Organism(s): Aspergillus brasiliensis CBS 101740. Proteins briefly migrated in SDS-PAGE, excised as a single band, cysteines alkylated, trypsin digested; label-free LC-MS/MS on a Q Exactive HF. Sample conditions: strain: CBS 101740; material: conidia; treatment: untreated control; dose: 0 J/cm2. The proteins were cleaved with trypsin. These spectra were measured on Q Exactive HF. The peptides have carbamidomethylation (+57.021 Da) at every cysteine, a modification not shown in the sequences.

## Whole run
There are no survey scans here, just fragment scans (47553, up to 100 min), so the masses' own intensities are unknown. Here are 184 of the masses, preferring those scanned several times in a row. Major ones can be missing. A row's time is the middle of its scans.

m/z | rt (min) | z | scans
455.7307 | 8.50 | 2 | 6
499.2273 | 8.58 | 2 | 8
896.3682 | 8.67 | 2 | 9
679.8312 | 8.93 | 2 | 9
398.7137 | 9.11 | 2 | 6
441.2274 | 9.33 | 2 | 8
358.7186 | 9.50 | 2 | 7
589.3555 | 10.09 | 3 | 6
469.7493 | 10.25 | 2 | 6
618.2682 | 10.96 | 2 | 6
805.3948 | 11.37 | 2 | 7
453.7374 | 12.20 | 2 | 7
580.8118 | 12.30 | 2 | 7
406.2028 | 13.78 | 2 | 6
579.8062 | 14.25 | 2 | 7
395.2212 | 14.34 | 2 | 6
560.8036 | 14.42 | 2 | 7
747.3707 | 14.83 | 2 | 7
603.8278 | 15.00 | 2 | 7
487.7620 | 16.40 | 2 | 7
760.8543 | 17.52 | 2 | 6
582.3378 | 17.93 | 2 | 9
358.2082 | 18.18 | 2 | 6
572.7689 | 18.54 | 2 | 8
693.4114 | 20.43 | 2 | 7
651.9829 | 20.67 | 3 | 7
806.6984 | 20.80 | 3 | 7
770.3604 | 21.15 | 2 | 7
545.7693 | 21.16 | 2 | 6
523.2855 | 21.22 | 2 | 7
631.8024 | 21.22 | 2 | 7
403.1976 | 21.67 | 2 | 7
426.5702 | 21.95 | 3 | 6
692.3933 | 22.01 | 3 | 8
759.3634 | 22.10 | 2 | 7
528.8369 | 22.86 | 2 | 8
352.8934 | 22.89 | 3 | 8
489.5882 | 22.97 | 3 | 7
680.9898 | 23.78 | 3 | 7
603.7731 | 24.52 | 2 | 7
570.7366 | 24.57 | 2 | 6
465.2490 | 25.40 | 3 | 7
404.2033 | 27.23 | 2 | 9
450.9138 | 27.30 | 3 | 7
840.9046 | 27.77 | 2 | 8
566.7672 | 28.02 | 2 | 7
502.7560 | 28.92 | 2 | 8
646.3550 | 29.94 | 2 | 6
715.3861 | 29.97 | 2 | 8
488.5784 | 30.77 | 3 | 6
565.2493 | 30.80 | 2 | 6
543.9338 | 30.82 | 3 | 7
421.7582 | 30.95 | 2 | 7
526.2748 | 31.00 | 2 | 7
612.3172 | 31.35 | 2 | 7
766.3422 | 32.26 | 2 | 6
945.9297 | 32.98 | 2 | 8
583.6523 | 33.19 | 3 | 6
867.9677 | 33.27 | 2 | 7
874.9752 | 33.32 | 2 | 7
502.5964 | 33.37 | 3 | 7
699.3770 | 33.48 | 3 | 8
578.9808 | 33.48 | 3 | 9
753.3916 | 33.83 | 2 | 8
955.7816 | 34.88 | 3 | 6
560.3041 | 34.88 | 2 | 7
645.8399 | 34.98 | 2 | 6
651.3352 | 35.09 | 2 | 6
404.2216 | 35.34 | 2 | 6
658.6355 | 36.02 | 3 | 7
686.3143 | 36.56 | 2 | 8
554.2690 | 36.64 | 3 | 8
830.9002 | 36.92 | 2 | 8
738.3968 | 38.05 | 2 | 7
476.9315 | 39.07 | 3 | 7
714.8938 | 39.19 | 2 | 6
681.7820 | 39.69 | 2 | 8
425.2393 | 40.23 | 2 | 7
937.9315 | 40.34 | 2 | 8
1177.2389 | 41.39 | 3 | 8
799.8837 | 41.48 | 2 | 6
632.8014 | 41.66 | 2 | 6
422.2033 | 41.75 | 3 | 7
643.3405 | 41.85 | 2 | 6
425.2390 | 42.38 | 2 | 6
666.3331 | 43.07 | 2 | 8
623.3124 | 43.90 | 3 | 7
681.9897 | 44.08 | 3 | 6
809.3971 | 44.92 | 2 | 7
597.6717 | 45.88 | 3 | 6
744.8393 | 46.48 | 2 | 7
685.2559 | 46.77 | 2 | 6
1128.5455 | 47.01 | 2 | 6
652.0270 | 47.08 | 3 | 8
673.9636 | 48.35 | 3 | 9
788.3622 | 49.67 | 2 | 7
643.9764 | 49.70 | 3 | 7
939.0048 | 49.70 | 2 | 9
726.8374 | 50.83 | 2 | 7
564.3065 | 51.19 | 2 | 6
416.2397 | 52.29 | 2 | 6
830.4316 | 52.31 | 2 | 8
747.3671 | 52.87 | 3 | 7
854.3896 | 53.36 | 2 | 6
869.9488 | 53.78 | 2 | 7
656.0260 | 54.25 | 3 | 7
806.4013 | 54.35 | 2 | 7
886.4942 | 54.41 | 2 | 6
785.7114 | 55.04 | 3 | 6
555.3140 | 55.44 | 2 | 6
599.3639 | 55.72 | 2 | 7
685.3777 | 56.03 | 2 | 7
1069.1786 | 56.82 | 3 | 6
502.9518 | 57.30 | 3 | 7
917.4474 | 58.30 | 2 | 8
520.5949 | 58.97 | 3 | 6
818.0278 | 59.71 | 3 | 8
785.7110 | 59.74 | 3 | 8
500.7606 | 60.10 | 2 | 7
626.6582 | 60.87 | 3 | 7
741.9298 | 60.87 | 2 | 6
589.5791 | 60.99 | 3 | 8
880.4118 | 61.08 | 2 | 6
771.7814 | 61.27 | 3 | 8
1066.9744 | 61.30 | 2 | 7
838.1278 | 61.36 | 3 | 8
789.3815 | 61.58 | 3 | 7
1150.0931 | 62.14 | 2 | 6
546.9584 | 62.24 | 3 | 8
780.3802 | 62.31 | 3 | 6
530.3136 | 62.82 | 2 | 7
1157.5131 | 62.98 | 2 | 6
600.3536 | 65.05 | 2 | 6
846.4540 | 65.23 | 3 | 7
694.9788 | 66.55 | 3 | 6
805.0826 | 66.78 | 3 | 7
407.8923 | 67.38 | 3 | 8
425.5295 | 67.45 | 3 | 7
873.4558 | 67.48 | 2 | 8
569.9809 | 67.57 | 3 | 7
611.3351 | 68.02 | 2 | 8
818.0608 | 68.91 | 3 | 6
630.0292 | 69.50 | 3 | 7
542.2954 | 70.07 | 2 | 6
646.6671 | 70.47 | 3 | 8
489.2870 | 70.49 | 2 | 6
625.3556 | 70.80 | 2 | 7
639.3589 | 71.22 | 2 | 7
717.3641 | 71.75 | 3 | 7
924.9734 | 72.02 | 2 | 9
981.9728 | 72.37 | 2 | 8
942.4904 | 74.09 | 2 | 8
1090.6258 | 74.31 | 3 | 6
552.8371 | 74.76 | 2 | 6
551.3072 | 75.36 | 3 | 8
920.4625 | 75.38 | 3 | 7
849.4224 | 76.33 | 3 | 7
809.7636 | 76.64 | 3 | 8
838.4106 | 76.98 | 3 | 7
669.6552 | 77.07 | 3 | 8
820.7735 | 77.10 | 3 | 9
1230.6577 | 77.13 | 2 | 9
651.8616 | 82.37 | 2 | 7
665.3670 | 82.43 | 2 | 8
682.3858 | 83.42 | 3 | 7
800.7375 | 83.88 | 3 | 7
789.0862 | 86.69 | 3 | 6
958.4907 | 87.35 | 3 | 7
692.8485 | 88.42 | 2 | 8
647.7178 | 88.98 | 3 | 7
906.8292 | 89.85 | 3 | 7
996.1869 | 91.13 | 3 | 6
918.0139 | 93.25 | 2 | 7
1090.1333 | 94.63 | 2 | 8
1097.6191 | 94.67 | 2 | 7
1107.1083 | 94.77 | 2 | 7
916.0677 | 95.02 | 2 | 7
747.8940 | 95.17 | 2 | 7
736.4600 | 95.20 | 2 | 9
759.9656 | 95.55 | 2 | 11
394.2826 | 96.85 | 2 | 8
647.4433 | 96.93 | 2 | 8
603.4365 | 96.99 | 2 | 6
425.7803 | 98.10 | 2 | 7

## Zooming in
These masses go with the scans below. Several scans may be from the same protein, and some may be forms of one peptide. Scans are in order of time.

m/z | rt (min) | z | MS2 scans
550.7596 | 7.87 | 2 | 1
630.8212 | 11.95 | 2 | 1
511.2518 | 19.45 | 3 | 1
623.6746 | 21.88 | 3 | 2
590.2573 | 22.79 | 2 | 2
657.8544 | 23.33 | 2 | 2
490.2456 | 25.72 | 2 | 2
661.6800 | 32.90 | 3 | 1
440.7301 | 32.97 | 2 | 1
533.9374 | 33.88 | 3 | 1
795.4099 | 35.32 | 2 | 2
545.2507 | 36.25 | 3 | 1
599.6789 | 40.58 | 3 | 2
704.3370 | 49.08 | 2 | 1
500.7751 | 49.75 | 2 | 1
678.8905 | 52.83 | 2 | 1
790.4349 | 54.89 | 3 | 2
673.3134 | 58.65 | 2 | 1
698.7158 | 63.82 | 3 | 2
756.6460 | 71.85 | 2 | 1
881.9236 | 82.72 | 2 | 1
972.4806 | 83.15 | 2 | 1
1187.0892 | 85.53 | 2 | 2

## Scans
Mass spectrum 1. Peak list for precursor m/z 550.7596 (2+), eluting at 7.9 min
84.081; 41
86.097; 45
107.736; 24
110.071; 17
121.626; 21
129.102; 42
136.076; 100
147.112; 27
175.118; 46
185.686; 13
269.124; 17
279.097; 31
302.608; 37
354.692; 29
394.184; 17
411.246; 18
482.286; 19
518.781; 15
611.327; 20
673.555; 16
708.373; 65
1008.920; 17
Likeliest peptide: YDNPEAVHR
Match confidence: 99%
Ions assigned:
imm. H: 110.071
imm. Y: 136.076
y1: 175.118
b2: 279.097
y6++: 354.692
y3: 411.246
y4: 482.286
y5: 611.327
y6: 708.373

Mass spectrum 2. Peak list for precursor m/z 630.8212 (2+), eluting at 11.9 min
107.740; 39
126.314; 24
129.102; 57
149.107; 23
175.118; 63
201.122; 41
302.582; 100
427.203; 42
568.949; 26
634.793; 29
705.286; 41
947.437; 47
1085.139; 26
Likeliest peptide: LSINKYDHDR
Match confidence: 99%
Ions assigned:
y1: 175.118
b2: 201.122
y3: 427.203
y5: 705.286
y7: 947.437

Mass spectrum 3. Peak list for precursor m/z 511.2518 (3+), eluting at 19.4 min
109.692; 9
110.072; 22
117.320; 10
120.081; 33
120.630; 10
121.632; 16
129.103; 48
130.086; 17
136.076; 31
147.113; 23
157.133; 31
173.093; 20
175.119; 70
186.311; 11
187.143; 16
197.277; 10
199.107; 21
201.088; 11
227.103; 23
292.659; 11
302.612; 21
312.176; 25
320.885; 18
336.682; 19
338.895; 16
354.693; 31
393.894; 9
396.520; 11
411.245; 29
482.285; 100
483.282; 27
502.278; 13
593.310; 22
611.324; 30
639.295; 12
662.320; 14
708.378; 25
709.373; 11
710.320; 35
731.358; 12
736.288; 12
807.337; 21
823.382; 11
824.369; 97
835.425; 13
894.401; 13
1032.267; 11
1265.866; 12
Relative to scan 1, the neutral mass is about 431.23 Da heavier. Shared peaks include that scan's y1, y3, y4, y5, y6 and y6++. Shifted by that mass: that scan's b2 to 710.320 (b6 here).
Likeliest peptide: AGFRYDNPEAVHR
Match confidence: 99%
Ions assigned:
imm. H: 110.072
imm. F: 120.081
imm. Y: 136.076
EA-CO internal: 173.093
y1: 175.119
PE-CO internal: 199.107
EA internal: 201.088
PE internal: 227.103
y2: 312.176
y6++: 354.693
y3: 411.245
y4: 482.285
y5-H2O: 593.310
y5: 611.324
y6: 708.378
b6: 710.320
b7-NH3: 807.337
b7: 824.369

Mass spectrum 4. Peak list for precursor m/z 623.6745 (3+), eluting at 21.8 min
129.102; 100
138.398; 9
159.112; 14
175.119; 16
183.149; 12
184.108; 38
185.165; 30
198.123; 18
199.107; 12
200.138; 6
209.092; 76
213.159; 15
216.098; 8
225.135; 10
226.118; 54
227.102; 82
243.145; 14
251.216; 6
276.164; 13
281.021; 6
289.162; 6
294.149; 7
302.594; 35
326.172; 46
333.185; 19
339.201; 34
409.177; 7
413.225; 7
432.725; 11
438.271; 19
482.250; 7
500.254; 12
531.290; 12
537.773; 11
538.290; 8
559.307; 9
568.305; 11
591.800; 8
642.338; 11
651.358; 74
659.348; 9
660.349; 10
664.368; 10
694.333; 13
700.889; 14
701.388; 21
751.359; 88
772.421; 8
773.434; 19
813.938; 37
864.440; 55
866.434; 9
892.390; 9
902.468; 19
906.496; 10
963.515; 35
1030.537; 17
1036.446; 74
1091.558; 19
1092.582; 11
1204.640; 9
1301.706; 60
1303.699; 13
Likeliest peptide: KAVQDILSWGPRQGGTR
Match confidence: 70%
Ions assigned:
y1: 175.119
b2: 200.138
y2: 276.164
y3: 333.185
y5-H2O: 500.254
y12++: 664.368

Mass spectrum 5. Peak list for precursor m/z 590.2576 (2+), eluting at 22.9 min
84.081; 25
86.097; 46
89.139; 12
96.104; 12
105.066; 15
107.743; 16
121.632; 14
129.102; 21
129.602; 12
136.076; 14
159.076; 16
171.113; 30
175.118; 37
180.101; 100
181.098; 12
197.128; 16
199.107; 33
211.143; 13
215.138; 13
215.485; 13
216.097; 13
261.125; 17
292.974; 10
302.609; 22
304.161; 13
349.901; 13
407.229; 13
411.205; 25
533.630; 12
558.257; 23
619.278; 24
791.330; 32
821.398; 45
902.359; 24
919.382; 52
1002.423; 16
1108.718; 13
Likeliest peptide: LM[Oxidation]QGDEWER
Match confidence: 99%
Ions assigned:
imm. L/I: 86.097
y1: 175.118
b2-CH4SO: 197.128
b2: 261.125
y2: 304.161
prec-CH4SO++: 558.257
y4: 619.278
y6: 791.330
y7-NH3: 902.359
y7: 919.382
y8-CH4SO: 1002.423

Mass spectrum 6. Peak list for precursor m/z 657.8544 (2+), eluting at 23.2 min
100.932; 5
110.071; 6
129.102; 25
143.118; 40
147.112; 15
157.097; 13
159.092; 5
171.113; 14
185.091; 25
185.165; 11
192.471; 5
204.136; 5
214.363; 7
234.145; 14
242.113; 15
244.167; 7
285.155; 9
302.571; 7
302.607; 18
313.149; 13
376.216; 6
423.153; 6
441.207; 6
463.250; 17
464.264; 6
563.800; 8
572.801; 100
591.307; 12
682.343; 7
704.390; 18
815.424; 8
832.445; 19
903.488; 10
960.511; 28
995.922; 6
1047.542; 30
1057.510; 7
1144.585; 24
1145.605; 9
Likeliest peptide: AVPSGAQLQSAASK
Match confidence: 99%
Ions assigned:
y1-H2O: 129.102
a2: 143.118
y1: 147.112
PS-CO internal: 157.097
b2: 171.113
PS internal: 185.091
y2: 234.145
PSG internal: 242.113
PSGA internal: 313.149
y4: 376.216
PSGAQ internal: 441.207
y5: 463.250
y12-H2O++: 563.800
y12++: 572.801
y6: 591.307
y7: 704.390
y8-NH3: 815.424
y8: 832.445
y9: 903.488
y10: 960.511
y11: 1047.542
y12: 1144.585

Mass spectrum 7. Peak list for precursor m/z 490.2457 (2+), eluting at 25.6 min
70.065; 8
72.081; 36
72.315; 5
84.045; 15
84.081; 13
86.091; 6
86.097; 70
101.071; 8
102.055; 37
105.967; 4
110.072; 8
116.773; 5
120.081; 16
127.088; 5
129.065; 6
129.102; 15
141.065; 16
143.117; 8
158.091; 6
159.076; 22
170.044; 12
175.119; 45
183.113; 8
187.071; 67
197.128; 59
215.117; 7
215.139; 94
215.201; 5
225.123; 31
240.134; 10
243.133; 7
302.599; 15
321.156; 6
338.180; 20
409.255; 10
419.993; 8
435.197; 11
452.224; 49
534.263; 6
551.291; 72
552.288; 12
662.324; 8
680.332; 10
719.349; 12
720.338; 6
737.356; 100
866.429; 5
Likeliest peptide: ELGEVNYR
Match confidence: 99%
Ions assigned:
imm. V: 72.081
imm. E-H2O: 84.045
imm. L/I: 86.097
a1: 102.055
y1-NH3: 158.091
GE-CO internal: 159.076
y1: 175.119
GE internal: 187.071
a2: 215.139
b2-H2O: 225.123
b2: 243.133
y2-NH3: 321.156
y2: 338.180
y3-NH3: 435.197
y3: 452.224
y4-NH3: 534.263
y4: 551.291
y5-H2O: 662.324
y5: 680.332
y6-H2O: 719.349
y6: 737.356

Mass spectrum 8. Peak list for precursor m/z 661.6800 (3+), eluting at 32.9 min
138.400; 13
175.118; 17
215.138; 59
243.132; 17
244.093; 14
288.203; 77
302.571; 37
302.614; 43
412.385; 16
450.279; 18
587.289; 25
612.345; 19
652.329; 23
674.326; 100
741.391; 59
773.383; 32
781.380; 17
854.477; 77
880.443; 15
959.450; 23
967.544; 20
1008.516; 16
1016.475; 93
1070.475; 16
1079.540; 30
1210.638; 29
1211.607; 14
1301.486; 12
Likeliest peptide: INREVELLGGEVSSTHSR
Match confidence: 99%
Ions assigned:
y1: 175.118
EL-CO internal: 215.138
EL internal: 243.132
GGE internal: 244.093
y5: 587.289
b5: 612.345
y6: 674.326
b6: 741.391
y7: 773.383
b7: 854.477
y9: 959.450
b8: 967.544
y10: 1016.475
b11: 1210.638

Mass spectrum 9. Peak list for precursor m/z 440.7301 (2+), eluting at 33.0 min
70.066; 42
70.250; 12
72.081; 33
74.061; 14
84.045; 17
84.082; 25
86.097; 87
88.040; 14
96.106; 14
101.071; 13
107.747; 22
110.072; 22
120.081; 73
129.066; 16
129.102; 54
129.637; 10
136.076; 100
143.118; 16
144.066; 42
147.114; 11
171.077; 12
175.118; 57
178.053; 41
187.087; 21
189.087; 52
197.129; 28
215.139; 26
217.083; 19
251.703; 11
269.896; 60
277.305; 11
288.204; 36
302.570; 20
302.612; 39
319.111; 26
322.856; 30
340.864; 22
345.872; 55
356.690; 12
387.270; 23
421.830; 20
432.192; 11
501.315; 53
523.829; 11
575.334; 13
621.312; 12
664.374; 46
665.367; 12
Likeliest peptide: DTYNVLR
Match confidence: 85%
Ions assigned:
imm. V: 72.081
imm. T: 74.061
imm. L/I: 86.097
a1: 88.040
imm. Y: 136.076
y1: 175.118
a2: 189.087
b2: 217.083
y2: 288.204
y3: 387.270
y4: 501.315
y5: 664.374

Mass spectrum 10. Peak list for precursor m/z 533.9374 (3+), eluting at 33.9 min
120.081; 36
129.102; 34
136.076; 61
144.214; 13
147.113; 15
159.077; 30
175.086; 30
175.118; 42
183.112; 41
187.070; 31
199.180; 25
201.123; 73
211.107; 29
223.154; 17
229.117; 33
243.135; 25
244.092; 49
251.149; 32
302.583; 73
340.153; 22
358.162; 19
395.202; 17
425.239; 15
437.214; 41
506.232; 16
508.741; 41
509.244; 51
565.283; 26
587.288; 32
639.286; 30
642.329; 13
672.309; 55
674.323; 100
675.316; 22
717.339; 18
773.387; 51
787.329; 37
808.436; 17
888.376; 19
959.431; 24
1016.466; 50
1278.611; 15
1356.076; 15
Relative to scan 8, the neutral mass is about 383.23 Da lighter. Shared peaks include that scan's y1, y5, y6, y7 and y10. Moved by the same mass: scan 8's b5 to 229.117 (b2 here), b6 to 358.162 (b3 here).
Likeliest peptide: EVELLGGEVSSTHSR
Match confidence: 99%
Ions assigned:
y1: 175.118
a2: 201.123
b2-H2O: 211.107
b2: 229.117
GGE internal: 244.092
b3-H2O: 340.153
b3: 358.162
y10++: 508.741
y10++ isotope: 509.244
y11++: 565.283
y5: 587.288
y6: 674.323
y7: 773.387
y10: 1016.466

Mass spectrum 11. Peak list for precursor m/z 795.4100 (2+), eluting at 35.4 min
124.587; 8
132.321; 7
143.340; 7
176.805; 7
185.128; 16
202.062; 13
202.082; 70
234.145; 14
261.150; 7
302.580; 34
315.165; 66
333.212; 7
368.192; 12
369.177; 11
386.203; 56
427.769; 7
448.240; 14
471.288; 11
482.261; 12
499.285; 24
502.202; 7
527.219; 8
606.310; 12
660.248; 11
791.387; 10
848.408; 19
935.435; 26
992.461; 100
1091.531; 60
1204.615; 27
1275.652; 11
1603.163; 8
Likeliest peptide: SNIALVGSGANSADVSK
Match confidence: 99%
Ions assigned:
IA internal: 185.128
b2: 202.082
y2: 234.145
b3: 315.165
y3: 333.212
b4-H2O: 368.192
b4-NH3: 369.177
b4: 386.203
y4: 448.240
a5: 471.288
b5-NH3: 482.261
b5: 499.285
y6: 606.310
y8: 791.387
y9: 848.408
y10: 935.435
y11: 992.461
y12: 1091.531
y13: 1204.615
y14: 1275.652

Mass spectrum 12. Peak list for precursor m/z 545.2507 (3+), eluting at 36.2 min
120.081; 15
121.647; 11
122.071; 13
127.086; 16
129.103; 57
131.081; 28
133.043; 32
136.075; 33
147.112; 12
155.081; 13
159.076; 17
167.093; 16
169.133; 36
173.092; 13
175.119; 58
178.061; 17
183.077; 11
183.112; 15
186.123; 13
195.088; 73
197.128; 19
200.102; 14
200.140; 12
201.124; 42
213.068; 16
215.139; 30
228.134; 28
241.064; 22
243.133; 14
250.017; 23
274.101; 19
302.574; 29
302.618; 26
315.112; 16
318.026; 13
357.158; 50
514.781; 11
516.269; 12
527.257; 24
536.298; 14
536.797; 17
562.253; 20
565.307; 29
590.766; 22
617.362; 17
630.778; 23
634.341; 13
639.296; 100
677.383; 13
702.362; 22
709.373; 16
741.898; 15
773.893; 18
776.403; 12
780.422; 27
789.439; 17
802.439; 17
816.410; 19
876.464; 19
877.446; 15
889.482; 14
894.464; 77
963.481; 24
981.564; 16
Likeliest peptide: CPVPGCFNHYNLR
Match confidence: 99%
Ions assigned:
imm. F: 120.081
a1: 133.043
imm. Y: 136.075
y1: 175.119
PGC internal: 315.112
b3: 357.158
y8++: 562.253
y4: 565.307
y9++: 590.766
y10-NH3++: 630.778
y10++: 639.296
y5: 702.362
y6: 816.410
y7: 963.481

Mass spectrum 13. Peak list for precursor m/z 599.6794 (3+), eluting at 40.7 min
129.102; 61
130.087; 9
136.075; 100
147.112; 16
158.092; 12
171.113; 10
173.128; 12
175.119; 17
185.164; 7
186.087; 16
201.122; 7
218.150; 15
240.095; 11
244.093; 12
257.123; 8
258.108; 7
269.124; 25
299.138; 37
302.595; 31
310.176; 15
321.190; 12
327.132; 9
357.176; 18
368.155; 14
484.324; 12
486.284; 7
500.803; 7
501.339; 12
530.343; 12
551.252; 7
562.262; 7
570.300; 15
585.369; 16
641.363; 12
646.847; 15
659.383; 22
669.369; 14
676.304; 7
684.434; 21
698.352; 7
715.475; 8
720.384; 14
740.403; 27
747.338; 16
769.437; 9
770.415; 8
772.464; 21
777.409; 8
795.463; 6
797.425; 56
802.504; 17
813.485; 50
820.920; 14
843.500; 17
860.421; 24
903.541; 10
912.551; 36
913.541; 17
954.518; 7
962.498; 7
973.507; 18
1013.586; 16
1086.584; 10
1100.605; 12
Likeliest peptide: VANREVAGPTSTLALVAK
Match confidence: 99%
Ions assigned:
y1-H2O: 129.102
y1-NH3: 130.087
y1: 147.112
b2: 171.113
y2-NH3: 201.122
y2: 218.150
EVAG internal: 357.176
y10++: 500.803
y5: 501.339
b5: 570.300
b6: 669.369
y7: 715.475
b7: 740.403
b8: 797.425
y8: 802.504
y9: 903.541

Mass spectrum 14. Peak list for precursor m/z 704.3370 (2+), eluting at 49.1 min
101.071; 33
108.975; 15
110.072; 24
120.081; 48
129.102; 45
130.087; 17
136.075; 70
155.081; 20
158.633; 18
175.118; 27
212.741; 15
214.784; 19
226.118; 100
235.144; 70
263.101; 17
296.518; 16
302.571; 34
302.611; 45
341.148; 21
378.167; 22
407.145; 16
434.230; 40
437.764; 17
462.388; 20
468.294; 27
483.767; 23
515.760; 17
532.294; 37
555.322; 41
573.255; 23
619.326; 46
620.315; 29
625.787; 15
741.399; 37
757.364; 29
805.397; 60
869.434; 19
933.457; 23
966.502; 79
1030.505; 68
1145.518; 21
Likeliest peptide: VYDPQWSPIM[Oxidation]R
Match confidence: 99%
Ions assigned:
imm. Q: 101.071
imm. Y: 136.075
y1: 175.118
a2: 235.144
b3: 378.167
y4-CH4SO: 468.294
y8++: 515.760
y4: 532.294
y5-CH4SO: 555.322
y5: 619.326
y6-CH4SO: 741.399
y6: 805.397
y7: 933.457
y8: 1030.505
y9: 1145.518

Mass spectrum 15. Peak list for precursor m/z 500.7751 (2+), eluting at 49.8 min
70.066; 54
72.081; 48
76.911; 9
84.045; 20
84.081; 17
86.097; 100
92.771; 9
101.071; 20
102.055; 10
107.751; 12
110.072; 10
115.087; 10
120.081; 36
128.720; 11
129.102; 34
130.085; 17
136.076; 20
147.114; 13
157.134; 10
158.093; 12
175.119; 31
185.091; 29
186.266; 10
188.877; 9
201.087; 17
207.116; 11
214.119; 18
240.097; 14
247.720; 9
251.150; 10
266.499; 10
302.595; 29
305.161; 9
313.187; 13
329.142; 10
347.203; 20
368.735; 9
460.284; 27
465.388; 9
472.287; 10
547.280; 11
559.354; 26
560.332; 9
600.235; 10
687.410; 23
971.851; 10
Likeliest peptide: [Acetyl]-AAEQVLATR
Match confidence: 99%
Ions assigned:
imm. V: 72.081
imm. E-H2O: 84.045
imm. L/I: 86.097
imm. Q: 101.071
imm. E: 102.055
y1-NH3: 158.093
y1: 175.119
b2: 185.091
AEQ internal: 329.142
y3: 347.203
y4: 460.284
y5: 559.354
y6: 687.410

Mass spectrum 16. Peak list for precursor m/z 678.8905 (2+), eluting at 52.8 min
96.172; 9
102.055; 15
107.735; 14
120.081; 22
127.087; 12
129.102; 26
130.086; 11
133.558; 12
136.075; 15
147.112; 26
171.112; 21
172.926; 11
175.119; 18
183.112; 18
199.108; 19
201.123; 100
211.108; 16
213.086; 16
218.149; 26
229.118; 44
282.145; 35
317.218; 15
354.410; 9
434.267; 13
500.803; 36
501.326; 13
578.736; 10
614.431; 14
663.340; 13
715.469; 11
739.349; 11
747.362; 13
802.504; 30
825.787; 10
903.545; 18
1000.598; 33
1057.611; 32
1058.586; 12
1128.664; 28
Against scan 13, the neutral mass is about 440.25 Da lighter. Shared peaks include scan 13's y1, y2, y7, y8, y9 and y10++. Shifted by that mass: that scan's b6 to 229.118 (b2 here).
Likeliest peptide: EVAGPTSTLALVAK
Match confidence: 99%
Ions assigned:
a1: 102.055
y1-H2O: 129.102
y1-NH3: 130.086
y1: 147.112
VA internal: 171.112
PT internal: 199.108
a2: 201.123
b2-H2O: 211.108
y2: 218.149
b2: 229.118
b3-H2O: 282.145
y3: 317.218
y10++: 500.803
y6: 614.431
y7: 715.469
y8: 802.504
y9: 903.545
y10: 1000.598
y11: 1057.611
y12: 1128.664

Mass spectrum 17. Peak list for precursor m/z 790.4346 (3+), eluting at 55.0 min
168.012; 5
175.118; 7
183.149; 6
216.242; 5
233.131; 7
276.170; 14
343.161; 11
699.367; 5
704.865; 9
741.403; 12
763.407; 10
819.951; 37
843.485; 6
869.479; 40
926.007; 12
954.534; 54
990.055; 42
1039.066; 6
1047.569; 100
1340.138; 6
Likeliest peptide: FKDAGLVLQNPTLEGVNELRR
Match confidence: 90%
Ions assigned:
y1: 175.118
b2: 276.170
VNE internal: 343.161
y13++: 763.407
y14++: 819.951
y7: 843.485
y15++: 869.479
y17++: 954.534
y18++: 990.055
y19-NH3++: 1039.066
y19++: 1047.569

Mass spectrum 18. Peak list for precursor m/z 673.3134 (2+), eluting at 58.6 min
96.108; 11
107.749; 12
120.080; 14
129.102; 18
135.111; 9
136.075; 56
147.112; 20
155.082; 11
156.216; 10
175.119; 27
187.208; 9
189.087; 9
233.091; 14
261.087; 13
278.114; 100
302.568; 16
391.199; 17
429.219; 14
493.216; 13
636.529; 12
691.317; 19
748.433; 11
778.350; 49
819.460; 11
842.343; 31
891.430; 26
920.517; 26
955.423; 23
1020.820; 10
Likeliest peptide: YNLLSFDGGGM[Oxidation]R
Match confidence: 90%
Ions assigned:
imm. F: 120.080
imm. Y: 136.075
y1: 175.119
b2-NH3: 261.087
b2: 278.114
b3: 391.199
y5-CH4SO: 429.219
y5: 493.216
y7-CH4SO: 691.317
y8-CH4SO: 778.350
y8: 842.343
y9-CH4SO: 891.430
y9: 955.423

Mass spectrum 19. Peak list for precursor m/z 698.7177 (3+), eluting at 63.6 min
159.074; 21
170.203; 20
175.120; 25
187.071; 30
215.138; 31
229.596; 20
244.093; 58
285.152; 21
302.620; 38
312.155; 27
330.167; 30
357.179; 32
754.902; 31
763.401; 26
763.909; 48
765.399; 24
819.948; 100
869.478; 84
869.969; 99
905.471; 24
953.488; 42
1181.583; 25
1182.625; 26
Relative to scan 17, the neutral mass is about 275.15 Da lighter. The peaks in common include scan 17's y1, y13++, y14++ and y15++.
Likeliest peptide: DAGLVLQNPTLEGVNELRR
Match confidence: 90%
Ions assigned:
a2: 159.074
y1: 175.120
b2: 187.071
TL internal: 215.138
b3: 244.093
b4: 357.179
y13-NH3++: 754.902
y13++: 763.401
y14++: 819.948
y15++: 869.478

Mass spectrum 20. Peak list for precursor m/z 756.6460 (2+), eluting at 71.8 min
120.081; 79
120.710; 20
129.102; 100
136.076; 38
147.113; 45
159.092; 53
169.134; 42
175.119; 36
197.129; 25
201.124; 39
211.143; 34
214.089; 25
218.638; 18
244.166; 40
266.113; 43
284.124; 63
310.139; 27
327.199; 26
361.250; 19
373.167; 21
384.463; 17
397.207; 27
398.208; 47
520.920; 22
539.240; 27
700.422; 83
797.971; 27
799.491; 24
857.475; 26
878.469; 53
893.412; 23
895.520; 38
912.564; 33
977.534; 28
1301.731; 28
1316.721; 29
Likeliest peptide: none found

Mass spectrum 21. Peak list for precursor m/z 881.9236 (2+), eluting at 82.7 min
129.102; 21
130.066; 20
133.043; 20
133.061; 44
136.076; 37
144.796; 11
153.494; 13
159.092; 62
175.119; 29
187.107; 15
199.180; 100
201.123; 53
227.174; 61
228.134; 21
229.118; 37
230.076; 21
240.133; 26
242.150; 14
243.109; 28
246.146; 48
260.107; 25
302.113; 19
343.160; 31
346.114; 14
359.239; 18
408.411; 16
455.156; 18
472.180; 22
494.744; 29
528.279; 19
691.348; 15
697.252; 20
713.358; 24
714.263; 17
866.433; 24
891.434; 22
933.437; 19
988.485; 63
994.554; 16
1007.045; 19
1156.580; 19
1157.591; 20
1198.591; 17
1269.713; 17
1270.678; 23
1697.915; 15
Likeliest peptide: LIWDYNQNQNDLLN
Match confidence: 90%
Ions assigned:
y1: 133.061
imm. Y: 136.076
imm. W: 159.092
a2: 199.180
b2: 227.174
y2-H2O: 228.134
y2-NH3: 229.118
y2: 246.146
NDL internal: 343.160
NQND internal: 472.180
b4: 528.279
b5: 691.348
b7: 933.437

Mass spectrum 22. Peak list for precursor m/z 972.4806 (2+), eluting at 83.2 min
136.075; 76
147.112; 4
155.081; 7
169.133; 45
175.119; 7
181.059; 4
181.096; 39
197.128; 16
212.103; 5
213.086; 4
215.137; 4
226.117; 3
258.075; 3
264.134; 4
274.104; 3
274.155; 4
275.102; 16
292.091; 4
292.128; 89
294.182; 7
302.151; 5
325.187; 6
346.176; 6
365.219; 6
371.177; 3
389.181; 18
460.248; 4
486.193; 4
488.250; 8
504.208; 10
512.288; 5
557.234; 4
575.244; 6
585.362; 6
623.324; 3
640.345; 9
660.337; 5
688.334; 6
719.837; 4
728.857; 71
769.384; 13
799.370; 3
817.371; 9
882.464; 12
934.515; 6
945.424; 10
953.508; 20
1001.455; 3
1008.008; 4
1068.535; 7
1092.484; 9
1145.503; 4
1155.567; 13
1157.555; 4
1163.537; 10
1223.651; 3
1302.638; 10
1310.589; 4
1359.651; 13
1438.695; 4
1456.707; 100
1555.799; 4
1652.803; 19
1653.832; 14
Likeliest peptide: YQPVPGFSDALEQFAFK
Match confidence: 99%
Ions assigned:
imm. Y: 136.075
y1: 147.112
PG internal: 155.081
PV-CO internal: 169.133
PV internal: 197.128
QP internal: 226.117
a2: 264.134
SDA internal: 274.104
b2-NH3: 275.102
b2: 292.128
y2: 294.182
PGF internal: 302.151
QPV internal: 325.187
y3: 365.219
b3-H2O: 371.177
b3: 389.181
b4: 488.250
PGFSD internal: 504.208
y4: 512.288
PGFSDA internal: 575.244
y5-NH3: 623.324
y5: 640.345
y13++: 728.857
y6: 769.384
y7: 882.464
y8: 953.508
y9: 1068.535
y10: 1155.567
b11-H2O: 1157.555
y11: 1302.638
y12: 1359.651
y13-H2O: 1438.695
y13: 1456.707
y14: 1555.799
y15: 1652.803

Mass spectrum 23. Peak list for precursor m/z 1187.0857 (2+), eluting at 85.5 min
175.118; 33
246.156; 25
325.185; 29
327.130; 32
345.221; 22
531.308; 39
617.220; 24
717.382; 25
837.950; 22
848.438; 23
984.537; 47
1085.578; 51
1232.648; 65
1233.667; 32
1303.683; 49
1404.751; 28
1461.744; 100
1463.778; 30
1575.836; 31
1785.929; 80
Likeliest peptide: ETNAGDPNLGTAFTGPLWWVAR
Match confidence: 99%
Ions assigned:
y1: 175.118
y2: 246.156
PNL internal: 325.185
b3-H2O: 327.130
y3: 345.221
y4: 531.308
y5: 717.382
y8: 984.537
y9: 1085.578
y10: 1232.648
y11: 1303.683
y12: 1404.751
y13: 1461.744
y16: 1785.929

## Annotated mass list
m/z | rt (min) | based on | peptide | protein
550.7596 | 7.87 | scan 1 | YDNPEAVHR | PNPLA domain-containing protein (A0A1L9UKX2)
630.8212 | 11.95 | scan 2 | LSINKYDHDR | PNPLA domain-containing protein (A0A1L9UKX2)
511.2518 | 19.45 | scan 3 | AGFRYDNPEAVHR | PNPLA domain-containing protein (A0A1L9UKX2)
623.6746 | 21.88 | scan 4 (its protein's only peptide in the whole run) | KAVQDILSWGPRQGGTR (uncertain) | Rab-GAP TBC domain-containing protein (A0A1L9U529), if the peptide is right (rests on one peptide)
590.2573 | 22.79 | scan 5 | LM[Oxidation]QGDEWER | PNPLA domain-containing protein (A0A1L9UKX2)
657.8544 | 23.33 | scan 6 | AVPSGAQLQSAASK | Cytochrome b-c1 complex subunit 2, mitochondrial (A0A1L9UC73)
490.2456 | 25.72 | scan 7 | ELGEVNYR | PNPLA domain-containing protein (A0A1L9UKX2)
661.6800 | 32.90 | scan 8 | INREVELLGGEVSSTHSR | Cytochrome b-c1 complex subunit 2, mitochondrial (A0A1L9UC73)
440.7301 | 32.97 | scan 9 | DTYNVLR | PNPLA domain-containing protein (A0A1L9UKX2)
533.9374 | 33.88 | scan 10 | EVELLGGEVSSTHSR | Cytochrome b-c1 complex subunit 2, mitochondrial (A0A1L9UC73)
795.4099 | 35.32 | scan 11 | SNIALVGSGANSADVSK | Cytochrome b-c1 complex subunit 2, mitochondrial (A0A1L9UC73)
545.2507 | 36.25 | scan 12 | CPVPGCFNHYNLR | PNPLA domain-containing protein (A0A1L9UKX2)
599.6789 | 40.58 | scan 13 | VANREVAGPTSTLALVAK | Cytochrome b-c1 complex subunit 2, mitochondrial (A0A1L9UC73)
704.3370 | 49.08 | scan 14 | VYDPQWSPIM[Oxidation]R | PNPLA domain-containing protein (A0A1L9UKX2)
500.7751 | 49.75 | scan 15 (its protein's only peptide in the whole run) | [Acetyl]-AAEQVLATR | HD domain-containing protein (A0A1L9U2V6) (rests on one peptide)
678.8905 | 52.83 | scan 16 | EVAGPTSTLALVAK | Cytochrome b-c1 complex subunit 2, mitochondrial (A0A1L9UC73)
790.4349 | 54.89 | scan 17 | FKDAGLVLQNPTLEGVNELRR | PNPLA domain-containing protein (A0A1L9UKX2)
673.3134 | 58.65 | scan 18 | YNLLSFDGGGM[Oxidation]R | PNPLA domain-containing protein (A0A1L9UKX2)
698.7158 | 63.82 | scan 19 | DAGLVLQNPTLEGVNELRR | PNPLA domain-containing protein (A0A1L9UKX2)
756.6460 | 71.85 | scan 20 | not assigned | -
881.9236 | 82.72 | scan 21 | LIWDYNQNQNDLLN | PNPLA domain-containing protein (A0A1L9UKX2)
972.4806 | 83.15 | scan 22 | YQPVPGFSDALEQFAFK | Cytochrome b-c1 complex subunit 2, mitochondrial (A0A1L9UC73)
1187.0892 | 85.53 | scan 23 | ETNAGDPNLGTAFTGPLWWVAR | PNPLA domain-containing protein (A0A1L9UKX2)

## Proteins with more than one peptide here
- Scans 1, 2, 3, 5, 7, 9, 12, 14, 17, 18, 19, 21 and 23: 13 peptides of PNPLA domain-containing protein (ASPBRDRAFT_675270, A0A1L9UKX2). These scans cover residues 9-20, 143-152, 191-201, 205-212, 221-242, 266-286, 327-346, 417-425, 434-446 and 467-480 of its 480 residues.
- Scans 6, 8, 10, 11, 13, 16 and 22: 7 peptides of Cytochrome b-c1 complex subunit 2, mitochondrial (ASPBRDRAFT_56991, A0A1L9UC73). These scans cover residues 51-68, 73-89, 99-116, 219-235 and 243-256 of its 459 residues.